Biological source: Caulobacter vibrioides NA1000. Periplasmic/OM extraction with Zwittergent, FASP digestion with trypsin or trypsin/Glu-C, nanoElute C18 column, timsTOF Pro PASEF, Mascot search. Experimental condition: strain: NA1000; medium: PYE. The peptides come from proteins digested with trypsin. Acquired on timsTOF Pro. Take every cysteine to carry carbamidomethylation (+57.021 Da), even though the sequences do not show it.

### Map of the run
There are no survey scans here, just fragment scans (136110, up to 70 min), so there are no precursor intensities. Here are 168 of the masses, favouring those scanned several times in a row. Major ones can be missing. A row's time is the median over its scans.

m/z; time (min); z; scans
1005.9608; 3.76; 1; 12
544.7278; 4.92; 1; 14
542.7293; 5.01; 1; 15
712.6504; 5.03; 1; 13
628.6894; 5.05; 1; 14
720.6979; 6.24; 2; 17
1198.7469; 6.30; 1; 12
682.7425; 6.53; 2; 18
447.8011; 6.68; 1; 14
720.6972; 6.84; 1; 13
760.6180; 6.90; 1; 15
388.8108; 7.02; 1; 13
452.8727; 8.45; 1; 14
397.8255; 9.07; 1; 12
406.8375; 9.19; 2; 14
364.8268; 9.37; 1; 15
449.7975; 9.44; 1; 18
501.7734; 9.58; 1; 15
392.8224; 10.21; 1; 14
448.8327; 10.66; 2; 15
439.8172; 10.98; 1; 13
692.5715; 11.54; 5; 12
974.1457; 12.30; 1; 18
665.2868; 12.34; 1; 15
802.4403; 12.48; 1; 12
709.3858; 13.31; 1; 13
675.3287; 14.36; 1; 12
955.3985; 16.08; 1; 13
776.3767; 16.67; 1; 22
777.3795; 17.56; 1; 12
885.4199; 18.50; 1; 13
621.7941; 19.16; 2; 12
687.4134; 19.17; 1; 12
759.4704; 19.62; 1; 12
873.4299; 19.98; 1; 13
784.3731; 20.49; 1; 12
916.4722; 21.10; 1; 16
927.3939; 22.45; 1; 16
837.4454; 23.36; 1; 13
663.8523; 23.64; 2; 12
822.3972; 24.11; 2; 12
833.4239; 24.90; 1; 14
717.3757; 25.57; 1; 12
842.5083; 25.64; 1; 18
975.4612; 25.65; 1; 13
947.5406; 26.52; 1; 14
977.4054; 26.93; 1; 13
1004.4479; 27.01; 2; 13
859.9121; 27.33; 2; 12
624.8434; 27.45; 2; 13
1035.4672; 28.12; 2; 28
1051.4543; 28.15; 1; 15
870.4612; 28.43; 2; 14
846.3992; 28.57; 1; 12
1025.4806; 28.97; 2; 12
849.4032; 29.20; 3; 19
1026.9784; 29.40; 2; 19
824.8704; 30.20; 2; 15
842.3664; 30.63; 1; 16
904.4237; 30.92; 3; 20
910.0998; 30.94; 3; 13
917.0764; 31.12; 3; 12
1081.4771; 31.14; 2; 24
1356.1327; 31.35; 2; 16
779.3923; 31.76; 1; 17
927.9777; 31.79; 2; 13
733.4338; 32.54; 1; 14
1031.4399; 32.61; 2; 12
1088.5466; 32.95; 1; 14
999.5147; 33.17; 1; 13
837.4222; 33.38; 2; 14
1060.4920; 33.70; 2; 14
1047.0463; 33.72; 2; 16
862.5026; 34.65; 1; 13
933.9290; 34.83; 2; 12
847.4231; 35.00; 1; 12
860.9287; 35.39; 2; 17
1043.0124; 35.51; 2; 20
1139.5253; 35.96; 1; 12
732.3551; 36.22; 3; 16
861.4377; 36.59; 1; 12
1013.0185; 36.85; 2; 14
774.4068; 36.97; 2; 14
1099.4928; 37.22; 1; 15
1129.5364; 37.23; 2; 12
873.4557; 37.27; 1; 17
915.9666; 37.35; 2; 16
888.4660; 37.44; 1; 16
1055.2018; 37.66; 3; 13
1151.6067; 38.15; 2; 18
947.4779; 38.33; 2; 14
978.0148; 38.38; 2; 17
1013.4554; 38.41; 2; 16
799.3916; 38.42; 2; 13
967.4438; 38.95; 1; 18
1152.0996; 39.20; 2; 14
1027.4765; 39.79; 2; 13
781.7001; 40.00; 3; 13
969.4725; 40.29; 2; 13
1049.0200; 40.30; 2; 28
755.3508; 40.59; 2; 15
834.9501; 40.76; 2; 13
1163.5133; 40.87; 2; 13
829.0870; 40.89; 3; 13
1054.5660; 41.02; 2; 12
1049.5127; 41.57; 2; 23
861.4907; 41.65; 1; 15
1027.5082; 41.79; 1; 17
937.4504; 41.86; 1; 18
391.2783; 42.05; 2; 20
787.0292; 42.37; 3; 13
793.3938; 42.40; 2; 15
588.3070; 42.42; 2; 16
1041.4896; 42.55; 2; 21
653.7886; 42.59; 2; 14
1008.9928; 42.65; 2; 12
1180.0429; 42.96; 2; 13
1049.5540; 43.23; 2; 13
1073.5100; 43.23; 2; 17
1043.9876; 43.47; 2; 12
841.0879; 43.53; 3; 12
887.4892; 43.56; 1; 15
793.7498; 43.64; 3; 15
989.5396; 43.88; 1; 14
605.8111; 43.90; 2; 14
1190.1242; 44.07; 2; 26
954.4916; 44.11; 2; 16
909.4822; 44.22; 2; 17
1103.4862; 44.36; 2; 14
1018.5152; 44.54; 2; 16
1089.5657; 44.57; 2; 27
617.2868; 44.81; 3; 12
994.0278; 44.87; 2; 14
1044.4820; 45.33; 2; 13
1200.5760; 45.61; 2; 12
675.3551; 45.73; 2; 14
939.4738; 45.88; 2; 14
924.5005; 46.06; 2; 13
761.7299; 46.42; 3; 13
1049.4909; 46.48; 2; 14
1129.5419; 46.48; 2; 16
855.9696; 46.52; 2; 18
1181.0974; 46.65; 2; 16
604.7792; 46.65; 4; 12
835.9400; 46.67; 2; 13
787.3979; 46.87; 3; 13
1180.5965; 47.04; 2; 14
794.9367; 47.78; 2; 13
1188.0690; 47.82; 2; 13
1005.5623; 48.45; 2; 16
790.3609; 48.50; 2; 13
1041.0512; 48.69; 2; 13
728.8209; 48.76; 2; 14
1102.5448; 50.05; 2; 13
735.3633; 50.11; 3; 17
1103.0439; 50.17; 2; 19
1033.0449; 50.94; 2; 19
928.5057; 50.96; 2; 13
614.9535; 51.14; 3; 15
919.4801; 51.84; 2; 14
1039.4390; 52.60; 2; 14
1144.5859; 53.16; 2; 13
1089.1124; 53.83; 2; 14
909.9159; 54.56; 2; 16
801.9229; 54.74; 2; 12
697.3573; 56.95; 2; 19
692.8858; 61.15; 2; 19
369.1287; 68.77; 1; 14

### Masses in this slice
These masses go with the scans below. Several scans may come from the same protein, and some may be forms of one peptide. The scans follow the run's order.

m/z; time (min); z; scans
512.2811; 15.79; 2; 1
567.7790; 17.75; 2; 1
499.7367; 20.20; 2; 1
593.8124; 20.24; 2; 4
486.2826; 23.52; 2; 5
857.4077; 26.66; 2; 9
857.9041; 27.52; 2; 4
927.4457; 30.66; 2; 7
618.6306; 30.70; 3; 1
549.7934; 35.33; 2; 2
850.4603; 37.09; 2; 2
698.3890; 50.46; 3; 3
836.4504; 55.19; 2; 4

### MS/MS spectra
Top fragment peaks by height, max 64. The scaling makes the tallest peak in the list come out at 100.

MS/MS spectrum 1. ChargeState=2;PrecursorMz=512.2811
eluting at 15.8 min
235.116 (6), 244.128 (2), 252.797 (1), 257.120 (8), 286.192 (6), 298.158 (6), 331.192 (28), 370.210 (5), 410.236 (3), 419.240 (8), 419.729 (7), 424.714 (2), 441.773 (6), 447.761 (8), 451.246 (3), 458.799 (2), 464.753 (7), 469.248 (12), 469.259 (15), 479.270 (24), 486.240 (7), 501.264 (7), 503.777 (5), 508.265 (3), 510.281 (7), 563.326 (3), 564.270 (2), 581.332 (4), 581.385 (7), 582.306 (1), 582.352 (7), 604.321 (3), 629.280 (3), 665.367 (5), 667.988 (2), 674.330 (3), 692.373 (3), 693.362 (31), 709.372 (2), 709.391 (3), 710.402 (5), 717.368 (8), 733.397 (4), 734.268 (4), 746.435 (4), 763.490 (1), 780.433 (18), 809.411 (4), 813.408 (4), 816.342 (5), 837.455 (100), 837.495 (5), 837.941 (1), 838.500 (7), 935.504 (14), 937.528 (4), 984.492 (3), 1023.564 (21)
Matches:
- SVGAQLHPSK	98%
Protein: Long-chain fatty acid transport protein (CCNA_02179, A0A0H3CA13)
Fragment assignments:
m/z 235.116: internal HP
m/z 244.128: b3+
m/z 257.120: internal GAQ
m/z 331.192: y3+
m/z 419.240: y8++
m/z 503.777: prec-NH3++
m/z 563.326: y5-H2O+
m/z 581.332: y5+
m/z 665.367: a7+
m/z 692.373: y6-NH3+
m/z 693.362: b7+
m/z 709.391: y6+
m/z 780.433: y7+
m/z 837.455: y8+

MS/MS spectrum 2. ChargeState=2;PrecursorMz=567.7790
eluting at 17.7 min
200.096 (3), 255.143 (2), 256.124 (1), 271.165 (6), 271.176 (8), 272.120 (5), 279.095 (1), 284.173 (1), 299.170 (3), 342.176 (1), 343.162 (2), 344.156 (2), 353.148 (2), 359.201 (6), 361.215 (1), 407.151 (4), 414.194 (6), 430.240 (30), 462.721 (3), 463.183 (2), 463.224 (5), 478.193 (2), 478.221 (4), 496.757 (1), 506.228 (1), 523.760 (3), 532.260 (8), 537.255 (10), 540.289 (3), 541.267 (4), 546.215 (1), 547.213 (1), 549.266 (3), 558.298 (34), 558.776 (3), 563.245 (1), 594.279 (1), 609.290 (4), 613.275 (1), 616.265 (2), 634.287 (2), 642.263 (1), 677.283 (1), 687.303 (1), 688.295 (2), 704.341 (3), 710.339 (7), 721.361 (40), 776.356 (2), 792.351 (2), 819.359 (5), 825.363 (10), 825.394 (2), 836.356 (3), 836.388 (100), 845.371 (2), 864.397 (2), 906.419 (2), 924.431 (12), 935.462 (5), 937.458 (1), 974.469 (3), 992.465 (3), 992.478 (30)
Matches:
- AAGVDYQASPR	99%
Protein: Long-chain fatty acid transport protein (CCNA_02179, A0A0H3CA13)
Fragment assignments:
m/z 255.143: y2-NH3+
m/z 271.176: a4+
m/z 279.095: internal DY
m/z 299.170: b4+
m/z 342.176: y3-NH3+
m/z 343.162: internal AGVD
m/z 359.201: y3+
m/z 414.194: b5+
m/z 430.240: y4+
m/z 478.193: internal DYQA
m/z 532.260: y10++
m/z 540.289: y5-H2O+
m/z 541.267: y5-NH3+
m/z 558.298: y5+
m/z 558.776: prec-H2O++
m/z 687.303: b7-H2O+
m/z 688.295: b7-NH3+
m/z 704.341: y6-NH3+
m/z 721.361: y6+
m/z 776.356: b8+
m/z 819.359: y7-NH3+
m/z 836.388: y7+
m/z 845.371: b9-H2O+
m/z 935.462: y8+
m/z 974.469: y9-H2O+
m/z 992.478: y9+

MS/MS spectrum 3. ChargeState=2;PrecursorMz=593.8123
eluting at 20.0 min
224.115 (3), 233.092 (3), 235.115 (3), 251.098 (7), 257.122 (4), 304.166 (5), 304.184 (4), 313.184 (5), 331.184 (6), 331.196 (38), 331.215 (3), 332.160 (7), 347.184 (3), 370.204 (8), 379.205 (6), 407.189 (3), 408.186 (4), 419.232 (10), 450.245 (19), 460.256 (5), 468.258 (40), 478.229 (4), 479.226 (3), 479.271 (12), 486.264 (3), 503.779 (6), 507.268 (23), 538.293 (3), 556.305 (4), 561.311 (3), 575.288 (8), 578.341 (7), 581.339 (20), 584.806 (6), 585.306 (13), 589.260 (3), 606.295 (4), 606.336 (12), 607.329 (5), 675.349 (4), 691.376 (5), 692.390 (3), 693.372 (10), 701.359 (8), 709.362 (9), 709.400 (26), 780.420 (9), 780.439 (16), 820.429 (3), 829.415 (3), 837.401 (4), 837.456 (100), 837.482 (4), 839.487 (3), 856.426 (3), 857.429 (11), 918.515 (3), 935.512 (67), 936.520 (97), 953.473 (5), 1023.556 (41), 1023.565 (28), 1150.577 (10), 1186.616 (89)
Against scan 1, this peptide measures about 163.06 Da heavier. The peaks in common include scan 1's y3+, y5+, y6+, y7+, y8+ and y8++. Shifted by that mass: that scan's b3+ to 407.189 (b4+ here), b7+ to 856.426 (b8+ here).
Matches:
- YSVGAQLHPSK	99%
Protein: Long-chain fatty acid transport protein (CCNA_02179, A0A0H3CA13)
Fragment assignments:
m/z 233.092: b2-H2O+
m/z 251.098: b2+
m/z 257.122: internal GAQ
m/z 313.184: y3-H2O+
m/z 331.196: y3+
m/z 332.160: b3-H2O+
m/z 407.189: b4+
m/z 419.232: y8++
m/z 450.245: y4-H2O+
m/z 460.256: y9-NH3++
m/z 468.258: y4+
m/z 478.229: b5+
m/z 503.779: y10-NH3++
m/z 581.339: y5+
m/z 584.806: prec-H2O++
m/z 585.306: prec-NH3++
m/z 589.260: b6-NH3+
m/z 606.295: b6+
m/z 691.376: y6-H2O+
m/z 701.359: b7-H2O+
m/z 709.400: y6+
m/z 780.439: y7+
m/z 820.429: y8-NH3+
m/z 837.456: y8+
m/z 856.426: b8+
m/z 918.515: y9-H2O+
m/z 936.520: y9+
m/z 953.473: b9+
m/z 1023.556: y10+
m/z 1186.616: prec+

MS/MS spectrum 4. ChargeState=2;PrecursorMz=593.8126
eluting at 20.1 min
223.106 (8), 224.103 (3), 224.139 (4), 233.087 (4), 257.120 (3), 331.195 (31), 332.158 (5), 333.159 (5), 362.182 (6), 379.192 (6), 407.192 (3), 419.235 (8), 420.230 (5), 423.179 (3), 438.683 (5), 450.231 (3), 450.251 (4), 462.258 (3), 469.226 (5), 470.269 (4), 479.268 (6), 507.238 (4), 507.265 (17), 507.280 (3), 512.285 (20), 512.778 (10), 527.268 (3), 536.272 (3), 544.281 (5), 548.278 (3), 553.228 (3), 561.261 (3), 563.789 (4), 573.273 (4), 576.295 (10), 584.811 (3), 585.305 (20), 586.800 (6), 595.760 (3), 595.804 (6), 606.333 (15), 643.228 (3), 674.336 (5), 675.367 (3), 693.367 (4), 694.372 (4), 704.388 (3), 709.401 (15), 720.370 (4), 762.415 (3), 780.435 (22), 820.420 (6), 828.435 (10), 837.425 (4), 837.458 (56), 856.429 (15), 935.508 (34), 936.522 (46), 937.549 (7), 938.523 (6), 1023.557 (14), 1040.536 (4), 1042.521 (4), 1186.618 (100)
The same precursor as scan 3 and at about the same time. Recurring here: that scan's b8+, y3+, y6+, y7+, y8+, y8++, y9+ and y10+.
Matches:
- YSVGAQLHPSK	99%
Protein: Long-chain fatty acid transport protein (CCNA_02179, A0A0H3CA13)
Fragment assignments:
m/z 223.106: a2+
m/z 331.195: y3+
m/z 332.158: b3-H2O+
m/z 407.192: b4+
m/z 419.235: y8++
m/z 450.251: y4-H2O+
m/z 512.285: y10++
m/z 584.811: prec-H2O++
m/z 585.305: prec-NH3++
m/z 709.401: y6+
m/z 762.415: y7-H2O+
m/z 780.435: y7+
m/z 820.420: y8-NH3+
m/z 828.435: a8+
m/z 837.458: y8+
m/z 856.429: b8+
m/z 936.522: y9+
m/z 1023.557: y10+
m/z 1040.536: b10+
m/z 1186.618: prec+

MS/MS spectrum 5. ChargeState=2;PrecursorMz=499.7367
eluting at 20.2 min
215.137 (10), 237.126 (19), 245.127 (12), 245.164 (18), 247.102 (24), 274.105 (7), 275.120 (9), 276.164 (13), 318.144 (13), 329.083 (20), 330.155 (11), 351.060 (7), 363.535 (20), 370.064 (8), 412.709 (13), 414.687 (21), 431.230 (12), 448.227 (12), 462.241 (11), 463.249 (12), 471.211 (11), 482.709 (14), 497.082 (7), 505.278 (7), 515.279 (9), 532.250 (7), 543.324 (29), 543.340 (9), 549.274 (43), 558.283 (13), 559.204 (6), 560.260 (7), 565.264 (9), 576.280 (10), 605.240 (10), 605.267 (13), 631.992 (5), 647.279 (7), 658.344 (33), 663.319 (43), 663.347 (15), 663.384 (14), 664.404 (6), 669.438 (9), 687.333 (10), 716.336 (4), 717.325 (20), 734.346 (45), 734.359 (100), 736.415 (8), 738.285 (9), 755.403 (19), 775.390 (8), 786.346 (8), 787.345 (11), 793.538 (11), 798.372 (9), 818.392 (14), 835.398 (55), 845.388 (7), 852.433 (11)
Matches:
- YTANSWTR	99%
Protein: Long-chain fatty acid transport protein (CCNA_02179, A0A0H3CA13)
Fragment assignments:
m/z 237.126: a2+
m/z 247.102: b2-H2O+
m/z 276.164: y2+
m/z 318.144: b3-H2O+
m/z 462.241: y3+
m/z 532.250: y4-NH3+
m/z 549.274: y4+
m/z 663.319: y5+
m/z 716.336: y6-H2O+
m/z 717.325: y6-NH3+
m/z 734.359: y6+
m/z 835.398: y7+

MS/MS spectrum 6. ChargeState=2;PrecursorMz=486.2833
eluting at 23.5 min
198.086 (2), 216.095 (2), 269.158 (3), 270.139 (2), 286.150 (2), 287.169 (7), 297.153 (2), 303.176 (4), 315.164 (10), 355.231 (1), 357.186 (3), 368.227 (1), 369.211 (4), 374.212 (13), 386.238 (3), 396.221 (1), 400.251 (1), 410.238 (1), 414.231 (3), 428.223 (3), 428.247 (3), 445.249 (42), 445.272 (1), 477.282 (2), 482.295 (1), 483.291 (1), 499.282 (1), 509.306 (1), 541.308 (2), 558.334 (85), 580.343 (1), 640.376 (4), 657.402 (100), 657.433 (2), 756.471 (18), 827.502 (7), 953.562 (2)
Matches:
- GSAVVLAAGAR	99%
Protein: Long-chain fatty acid transport protein (CCNA_02179, A0A0H3CA13)
Fragment assignments:
m/z 198.086: b3-H2O+
m/z 216.095: b3+
m/z 286.150: y3-NH3+
m/z 287.169: a4+
m/z 297.153: b4-H2O+
m/z 303.176: y3+
m/z 315.164: b4+
m/z 355.231: internal VLAA
m/z 357.186: y4-NH3+
m/z 374.212: y4+
m/z 386.238: a5+
m/z 396.221: b5-H2O+
m/z 414.231: b5+
m/z 428.223: y5-NH3+
m/z 445.249: y5+
m/z 477.282: prec-H2O++
m/z 509.306: b6-H2O+
m/z 541.308: y6-NH3+
m/z 558.334: y6+
m/z 580.343: b7-H2O+
m/z 640.376: y7-NH3+
m/z 657.402: y7+
m/z 756.471: y8+
m/z 827.502: y9+

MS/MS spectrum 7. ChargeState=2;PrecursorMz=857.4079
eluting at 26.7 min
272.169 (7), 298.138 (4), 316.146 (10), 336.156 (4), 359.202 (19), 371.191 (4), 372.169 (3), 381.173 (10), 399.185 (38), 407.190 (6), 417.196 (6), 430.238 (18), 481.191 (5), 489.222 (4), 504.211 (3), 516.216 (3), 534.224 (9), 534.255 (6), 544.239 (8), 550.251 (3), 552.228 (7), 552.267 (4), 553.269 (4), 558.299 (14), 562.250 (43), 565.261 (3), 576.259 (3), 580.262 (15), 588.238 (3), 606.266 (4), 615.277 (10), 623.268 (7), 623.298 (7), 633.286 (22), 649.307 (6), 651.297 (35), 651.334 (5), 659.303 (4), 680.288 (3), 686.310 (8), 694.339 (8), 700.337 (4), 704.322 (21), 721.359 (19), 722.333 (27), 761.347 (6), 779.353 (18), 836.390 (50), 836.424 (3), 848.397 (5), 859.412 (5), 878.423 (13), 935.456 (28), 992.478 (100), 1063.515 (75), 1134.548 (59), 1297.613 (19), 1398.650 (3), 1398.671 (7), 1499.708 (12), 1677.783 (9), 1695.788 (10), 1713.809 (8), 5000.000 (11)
Relative to scan 2, this peptide measures about 579.26 Da heavier. Recurring here: scan 2's y3+, y4+, y5+, y6+, y7+, y8+ and y9+. Moved by the same mass: scan 2's b4+ to 878.423 (b9+ here).
Matches:
- DVTTYAAGVDYQASPR	99%
Protein: Long-chain fatty acid transport protein (CCNA_02179, A0A0H3CA13)
Fragment assignments:
m/z 272.169: y2+
m/z 298.138: b3-H2O+
m/z 316.146: b3+
m/z 336.156: internal TYA
m/z 359.202: y3+
m/z 399.185: b4-H2O+
m/z 407.190: internal TYAA
m/z 417.196: b4+
m/z 430.238: y4+
m/z 552.267: a5+
m/z 558.299: y5+
m/z 562.250: b5-H2O+
m/z 580.262: b5+
m/z 623.298: a6+
m/z 633.286: b6-H2O+
m/z 649.307: y12++
m/z 651.297: b6+
m/z 694.339: a7+
m/z 704.322: b7-H2O+
m/z 721.359: y6+
m/z 722.333: b7+
m/z 761.347: b8-H2O+
m/z 779.353: b8+
m/z 836.390: y7+
m/z 848.397: prec-H2O++
m/z 878.423: b9+
m/z 935.456: y8+
m/z 992.478: y9+
m/z 1063.515: y10+
m/z 1134.548: y11+
m/z 1297.613: y12+
m/z 1398.671: y13+
m/z 1499.708: y14+
m/z 1713.809: prec+

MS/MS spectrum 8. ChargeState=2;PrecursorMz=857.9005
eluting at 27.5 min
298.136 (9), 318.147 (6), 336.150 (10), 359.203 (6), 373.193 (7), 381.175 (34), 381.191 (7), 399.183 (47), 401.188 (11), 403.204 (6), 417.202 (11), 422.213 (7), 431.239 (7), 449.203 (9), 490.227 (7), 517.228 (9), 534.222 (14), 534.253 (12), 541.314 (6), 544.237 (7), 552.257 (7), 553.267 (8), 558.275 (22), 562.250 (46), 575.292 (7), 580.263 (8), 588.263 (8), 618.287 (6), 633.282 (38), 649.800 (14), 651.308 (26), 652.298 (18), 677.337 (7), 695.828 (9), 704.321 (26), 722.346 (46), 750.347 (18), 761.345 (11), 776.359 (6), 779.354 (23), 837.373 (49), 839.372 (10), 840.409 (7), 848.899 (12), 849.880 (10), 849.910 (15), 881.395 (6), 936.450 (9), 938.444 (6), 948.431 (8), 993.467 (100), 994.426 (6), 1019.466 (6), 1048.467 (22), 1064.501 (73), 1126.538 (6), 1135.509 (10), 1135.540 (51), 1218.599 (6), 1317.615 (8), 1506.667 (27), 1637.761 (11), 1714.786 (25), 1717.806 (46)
Relative to scan 7, the neutral mass is about 0.99 Da heavier. Recurring here: scan 7's b4+, b5+, b6+, b7+, b8+ and y3+. Moved by the same mass, divided by the ion's charge: scan 7's y7+ to 837.373, y8+ to 936.450, y10+ to 1064.501, y11+ to 1135.540, y12++ to 649.800.
Matches:
- DVTTYAAGVDYQ[+0.9840]ASPR	95%
Protein: Long-chain fatty acid transport protein (CCNA_02179, A0A0H3CA13)
Fragment assignments:
m/z 298.136: b3-H2O+
m/z 359.203: y3+
m/z 399.183: b4-H2O+
m/z 417.202: b4+
m/z 562.250: b5-H2O+
m/z 580.263: b5+
m/z 633.282: b6-H2O+
m/z 649.800: y12++
m/z 651.308: b6+
m/z 704.321: b7-H2O+
m/z 722.346: b7+
m/z 761.345: b8-H2O+
m/z 779.354: b8+
m/z 837.373: y7+
m/z 848.899: prec-H2O++
m/z 936.450: y8+
m/z 993.467: b10+
m/z 1064.501: y10+
m/z 1135.540: y11+
m/z 1714.786: prec+

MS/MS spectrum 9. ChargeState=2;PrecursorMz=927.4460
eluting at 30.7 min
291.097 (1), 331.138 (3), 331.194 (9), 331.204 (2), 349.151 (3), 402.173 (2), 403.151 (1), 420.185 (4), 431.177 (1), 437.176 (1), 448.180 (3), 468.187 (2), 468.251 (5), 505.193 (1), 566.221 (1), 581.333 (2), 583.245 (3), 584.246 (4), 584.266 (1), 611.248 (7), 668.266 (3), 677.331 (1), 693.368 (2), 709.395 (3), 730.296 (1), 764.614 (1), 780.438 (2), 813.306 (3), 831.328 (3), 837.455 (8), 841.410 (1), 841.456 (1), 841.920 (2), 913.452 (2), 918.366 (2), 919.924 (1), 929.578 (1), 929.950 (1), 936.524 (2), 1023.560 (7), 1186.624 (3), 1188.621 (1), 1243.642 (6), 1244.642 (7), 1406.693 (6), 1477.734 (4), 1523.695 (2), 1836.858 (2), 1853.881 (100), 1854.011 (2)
Compared with scan 4, this peptide measures about 667.27 Da heavier. Shared peaks include scan 4's y3+, y6+, y7+, y8+, y9+ and y10+. Moved by the same mass: scan 4's b8+ to 1523.695 (b15+ here).
Matches:
- GDGFAYGYSVGAQLHPSK	99%
Protein: Long-chain fatty acid transport protein (CCNA_02179, A0A0H3CA13)
Fragment assignments:
m/z 331.194: y3+
m/z 420.185: a5+
m/z 448.180: b5+
m/z 468.251: y4+
m/z 581.333: y5+
m/z 583.245: a6+
m/z 611.248: b6+
m/z 668.266: b7+
m/z 709.395: y6+
m/z 780.438: y7+
m/z 813.306: b8-H2O+
m/z 831.328: b8+
m/z 837.455: y8+
m/z 841.410: y16++
m/z 841.920: y16++ isotope
m/z 918.366: b9+
m/z 936.524: y9+
m/z 1023.560: y10+
m/z 1186.624: y11+
m/z 1243.642: y12+
m/z 1244.642: y12+ isotope
m/z 1406.693: y13+
m/z 1477.734: y14+
m/z 1523.695: b15+
m/z 1853.881: prec+

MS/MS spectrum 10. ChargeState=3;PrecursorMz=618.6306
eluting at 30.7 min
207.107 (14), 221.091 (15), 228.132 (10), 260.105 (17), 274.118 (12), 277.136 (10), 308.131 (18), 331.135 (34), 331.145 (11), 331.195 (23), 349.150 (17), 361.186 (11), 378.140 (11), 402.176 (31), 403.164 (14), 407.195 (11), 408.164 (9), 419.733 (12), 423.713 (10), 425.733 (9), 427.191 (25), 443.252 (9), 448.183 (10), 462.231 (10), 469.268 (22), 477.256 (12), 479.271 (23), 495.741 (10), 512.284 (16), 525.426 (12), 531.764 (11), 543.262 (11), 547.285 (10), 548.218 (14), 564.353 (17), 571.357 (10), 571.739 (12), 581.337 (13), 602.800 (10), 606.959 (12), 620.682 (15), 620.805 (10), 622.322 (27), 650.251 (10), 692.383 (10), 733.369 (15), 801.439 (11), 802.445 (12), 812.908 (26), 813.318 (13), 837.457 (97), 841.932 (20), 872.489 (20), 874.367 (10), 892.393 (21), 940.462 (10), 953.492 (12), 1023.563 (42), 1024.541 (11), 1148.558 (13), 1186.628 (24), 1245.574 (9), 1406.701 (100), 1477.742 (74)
Same neutral mass as scan 9, at another charge and at about the same time. Shared peaks include that scan's b5+, y3+, y5+, y8+, y10+, y11+, y13+ and y14+.
Matches:
- GDGFAYGYSVGAQLHPSK	99%
Protein: Long-chain fatty acid transport protein (CCNA_02179, A0A0H3CA13)
Fragment assignments:
m/z 221.091: internal YG
m/z 228.132: internal VGA
m/z 331.195: y3+
m/z 407.195: internal GYSV
m/z 448.183: b5+
m/z 512.284: y10++
m/z 581.337: y5+
m/z 622.322: y12++
m/z 650.251: b7-H2O+
m/z 692.383: y6-NH3+
m/z 812.908: y15++
m/z 813.318: b8-H2O+
m/z 837.457: y8+
m/z 1023.563: y10+
m/z 1186.628: y11+
m/z 1406.701: y13+
m/z 1477.742: y14+

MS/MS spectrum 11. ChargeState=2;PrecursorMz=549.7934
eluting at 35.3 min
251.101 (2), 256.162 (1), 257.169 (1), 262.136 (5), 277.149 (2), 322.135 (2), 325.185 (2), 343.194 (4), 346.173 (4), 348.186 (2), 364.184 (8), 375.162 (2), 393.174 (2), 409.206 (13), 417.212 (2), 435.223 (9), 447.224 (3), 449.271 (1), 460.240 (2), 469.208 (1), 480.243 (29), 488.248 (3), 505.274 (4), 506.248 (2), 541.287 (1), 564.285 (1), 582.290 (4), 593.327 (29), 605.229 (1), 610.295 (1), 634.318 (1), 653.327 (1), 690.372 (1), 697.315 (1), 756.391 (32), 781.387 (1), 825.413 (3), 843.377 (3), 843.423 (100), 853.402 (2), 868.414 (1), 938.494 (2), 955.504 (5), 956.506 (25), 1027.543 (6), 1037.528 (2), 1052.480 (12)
Matches:
- AAISYIAFDK	99%
Protein: Long-chain fatty acid transport protein (CCNA_02179, A0A0H3CA13)
Fragment assignments:
m/z 251.101: internal SY
m/z 256.162: b3+
m/z 262.136: y2+
m/z 325.185: b4-H2O+
m/z 343.194: b4+
m/z 346.173: internal ISY-H2O
m/z 364.184: internal ISY
m/z 409.206: y3+
m/z 435.223: internal AISY
m/z 447.224: internal IAFD
m/z 480.243: y4+
m/z 488.248: b5-H2O+
m/z 505.274: y9-H2O++
m/z 541.287: prec-NH3++
m/z 593.327: y5+
m/z 690.372: b7+
m/z 756.391: y6+
m/z 825.413: y7-H2O+
m/z 843.423: y7+
m/z 938.494: y8-H2O+
m/z 956.506: y8+
m/z 1027.543: y9+

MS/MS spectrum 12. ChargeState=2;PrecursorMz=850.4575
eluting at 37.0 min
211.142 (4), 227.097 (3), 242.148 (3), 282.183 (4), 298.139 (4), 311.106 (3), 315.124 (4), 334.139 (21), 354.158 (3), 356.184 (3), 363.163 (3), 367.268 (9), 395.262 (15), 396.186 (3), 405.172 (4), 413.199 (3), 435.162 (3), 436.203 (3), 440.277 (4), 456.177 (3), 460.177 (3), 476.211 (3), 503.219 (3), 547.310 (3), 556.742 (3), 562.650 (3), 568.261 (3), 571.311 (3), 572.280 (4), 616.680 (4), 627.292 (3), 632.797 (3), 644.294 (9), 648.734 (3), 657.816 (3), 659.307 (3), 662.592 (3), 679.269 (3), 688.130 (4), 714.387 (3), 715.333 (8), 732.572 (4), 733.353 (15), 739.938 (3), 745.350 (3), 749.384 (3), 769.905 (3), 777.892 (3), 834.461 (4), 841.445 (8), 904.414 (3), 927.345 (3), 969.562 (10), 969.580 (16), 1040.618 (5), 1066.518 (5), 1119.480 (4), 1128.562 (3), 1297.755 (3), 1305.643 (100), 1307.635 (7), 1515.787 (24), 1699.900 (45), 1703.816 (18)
Matches: no confident match

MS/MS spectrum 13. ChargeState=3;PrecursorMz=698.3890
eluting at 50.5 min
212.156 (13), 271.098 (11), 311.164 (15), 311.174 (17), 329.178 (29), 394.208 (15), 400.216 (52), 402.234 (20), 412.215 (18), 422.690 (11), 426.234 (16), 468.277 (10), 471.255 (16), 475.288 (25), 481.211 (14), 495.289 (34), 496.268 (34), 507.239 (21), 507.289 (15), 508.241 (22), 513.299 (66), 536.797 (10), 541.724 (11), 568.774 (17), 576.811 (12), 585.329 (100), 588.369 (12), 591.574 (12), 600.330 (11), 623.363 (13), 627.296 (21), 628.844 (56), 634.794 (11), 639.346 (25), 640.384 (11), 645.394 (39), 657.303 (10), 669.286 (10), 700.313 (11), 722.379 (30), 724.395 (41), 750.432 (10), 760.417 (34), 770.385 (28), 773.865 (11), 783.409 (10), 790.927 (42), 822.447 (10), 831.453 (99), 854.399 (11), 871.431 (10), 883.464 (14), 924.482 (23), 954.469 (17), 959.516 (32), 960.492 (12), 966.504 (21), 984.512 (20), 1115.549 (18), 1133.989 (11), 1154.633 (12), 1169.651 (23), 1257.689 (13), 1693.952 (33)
Matches:
- LTNALPNISPLQADGLQSLK	99%
Protein: Long-chain fatty acid transport protein (CCNA_02179, A0A0H3CA13)
Fragment assignments:
m/z 311.174: b3-H2O+
m/z 329.178: b3+
m/z 400.216: b4+
m/z 412.215: internal PNIS
m/z 426.234: internal SPLQ
m/z 471.255: y9-H2O++
m/z 475.288: y4+
m/z 495.289: b5-H2O+
m/z 496.268: b5-NH3+
m/z 513.299: b5+
m/z 536.797: y10++
m/z 576.811: y11-NH3++
m/z 585.329: y11++
m/z 588.369: y5+
m/z 628.844: y12++
m/z 645.394: y6+
m/z 724.395: b7+
m/z 760.417: y7+
m/z 790.927: y15++
m/z 831.453: y8+
m/z 959.516: y9+
m/z 1169.651: y11+
m/z 1693.952: y16+

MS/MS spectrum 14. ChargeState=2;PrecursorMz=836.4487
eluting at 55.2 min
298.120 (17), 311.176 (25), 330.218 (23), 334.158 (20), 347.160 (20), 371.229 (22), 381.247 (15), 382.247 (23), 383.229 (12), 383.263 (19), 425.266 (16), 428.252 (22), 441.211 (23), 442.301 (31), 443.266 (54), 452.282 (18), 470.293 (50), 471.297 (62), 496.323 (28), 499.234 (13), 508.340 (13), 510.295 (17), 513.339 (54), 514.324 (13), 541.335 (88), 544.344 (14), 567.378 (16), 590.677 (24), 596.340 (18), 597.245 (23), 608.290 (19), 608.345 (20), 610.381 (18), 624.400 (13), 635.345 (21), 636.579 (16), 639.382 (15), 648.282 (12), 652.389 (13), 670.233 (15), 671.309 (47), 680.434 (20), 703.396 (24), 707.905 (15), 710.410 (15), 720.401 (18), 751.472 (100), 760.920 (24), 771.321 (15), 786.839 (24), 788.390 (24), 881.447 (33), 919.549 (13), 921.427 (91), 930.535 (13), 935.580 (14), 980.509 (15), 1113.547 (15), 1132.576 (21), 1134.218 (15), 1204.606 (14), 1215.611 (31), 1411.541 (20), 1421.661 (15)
Matches:
- VSGLLAPIPAASNFTVD	80%
Protein: Long-chain fatty acid transport protein (CCNA_02179, A0A0H3CA13), if the peptide is right
Fragment assignments:
m/z 334.158: y3+
m/z 371.229: internal SGLL
m/z 442.301: a5+
m/z 452.282: b5-H2O+
m/z 470.293: b5+
m/z 513.339: a6+
m/z 541.335: b6+
m/z 751.472: b8+
m/z 919.549: b10+
m/z 921.427: y9+
m/z 1113.547: y11-H2O+

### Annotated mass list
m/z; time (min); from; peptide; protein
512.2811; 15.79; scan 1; SVGAQLHPSK; Long-chain fatty acid transport protein (A0A0H3CA13)
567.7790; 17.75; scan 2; AAGVDYQASPR; Long-chain fatty acid transport protein (A0A0H3CA13)
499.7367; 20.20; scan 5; YTANSWTR; Long-chain fatty acid transport protein (A0A0H3CA13)
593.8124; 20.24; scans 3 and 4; YSVGAQLHPSK; Long-chain fatty acid transport protein (A0A0H3CA13)
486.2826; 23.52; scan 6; GSAVVLAAGAR; Long-chain fatty acid transport protein (A0A0H3CA13)
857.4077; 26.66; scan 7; DVTTYAAGVDYQASPR; Long-chain fatty acid transport protein (A0A0H3CA13)
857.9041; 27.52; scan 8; DVTTYAAGVDYQ[+0.9840]ASPR; Long-chain fatty acid transport protein (A0A0H3CA13)
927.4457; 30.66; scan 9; GDGFAYGYSVGAQLHPSK; Long-chain fatty acid transport protein (A0A0H3CA13)
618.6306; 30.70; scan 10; GDGFAYGYSVGAQLHPSK; Long-chain fatty acid transport protein (A0A0H3CA13)
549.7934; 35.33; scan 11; AAISYIAFDK; Long-chain fatty acid transport protein (A0A0H3CA13)
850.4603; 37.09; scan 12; unknown; -
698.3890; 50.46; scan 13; LTNALPNISPLQADGLQSLK; Long-chain fatty acid transport protein (A0A0H3CA13)
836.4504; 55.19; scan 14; VSGLLAPIPAASNFTVD (uncertain); Long-chain fatty acid transport protein (A0A0H3CA13), if the peptide is right

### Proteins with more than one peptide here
- Scans 1, 2, 3, 4, 5, 6, 7, 8, 9, 10, 11 and 13: 9 peptides of Long-chain fatty acid transport protein (CCNA_02179, A0A0H3CA13). These scans cover residues 146-153, 193-230, 325-340, 387-396 and 419-429 of its 432 residues. Scan 14 may belong here too.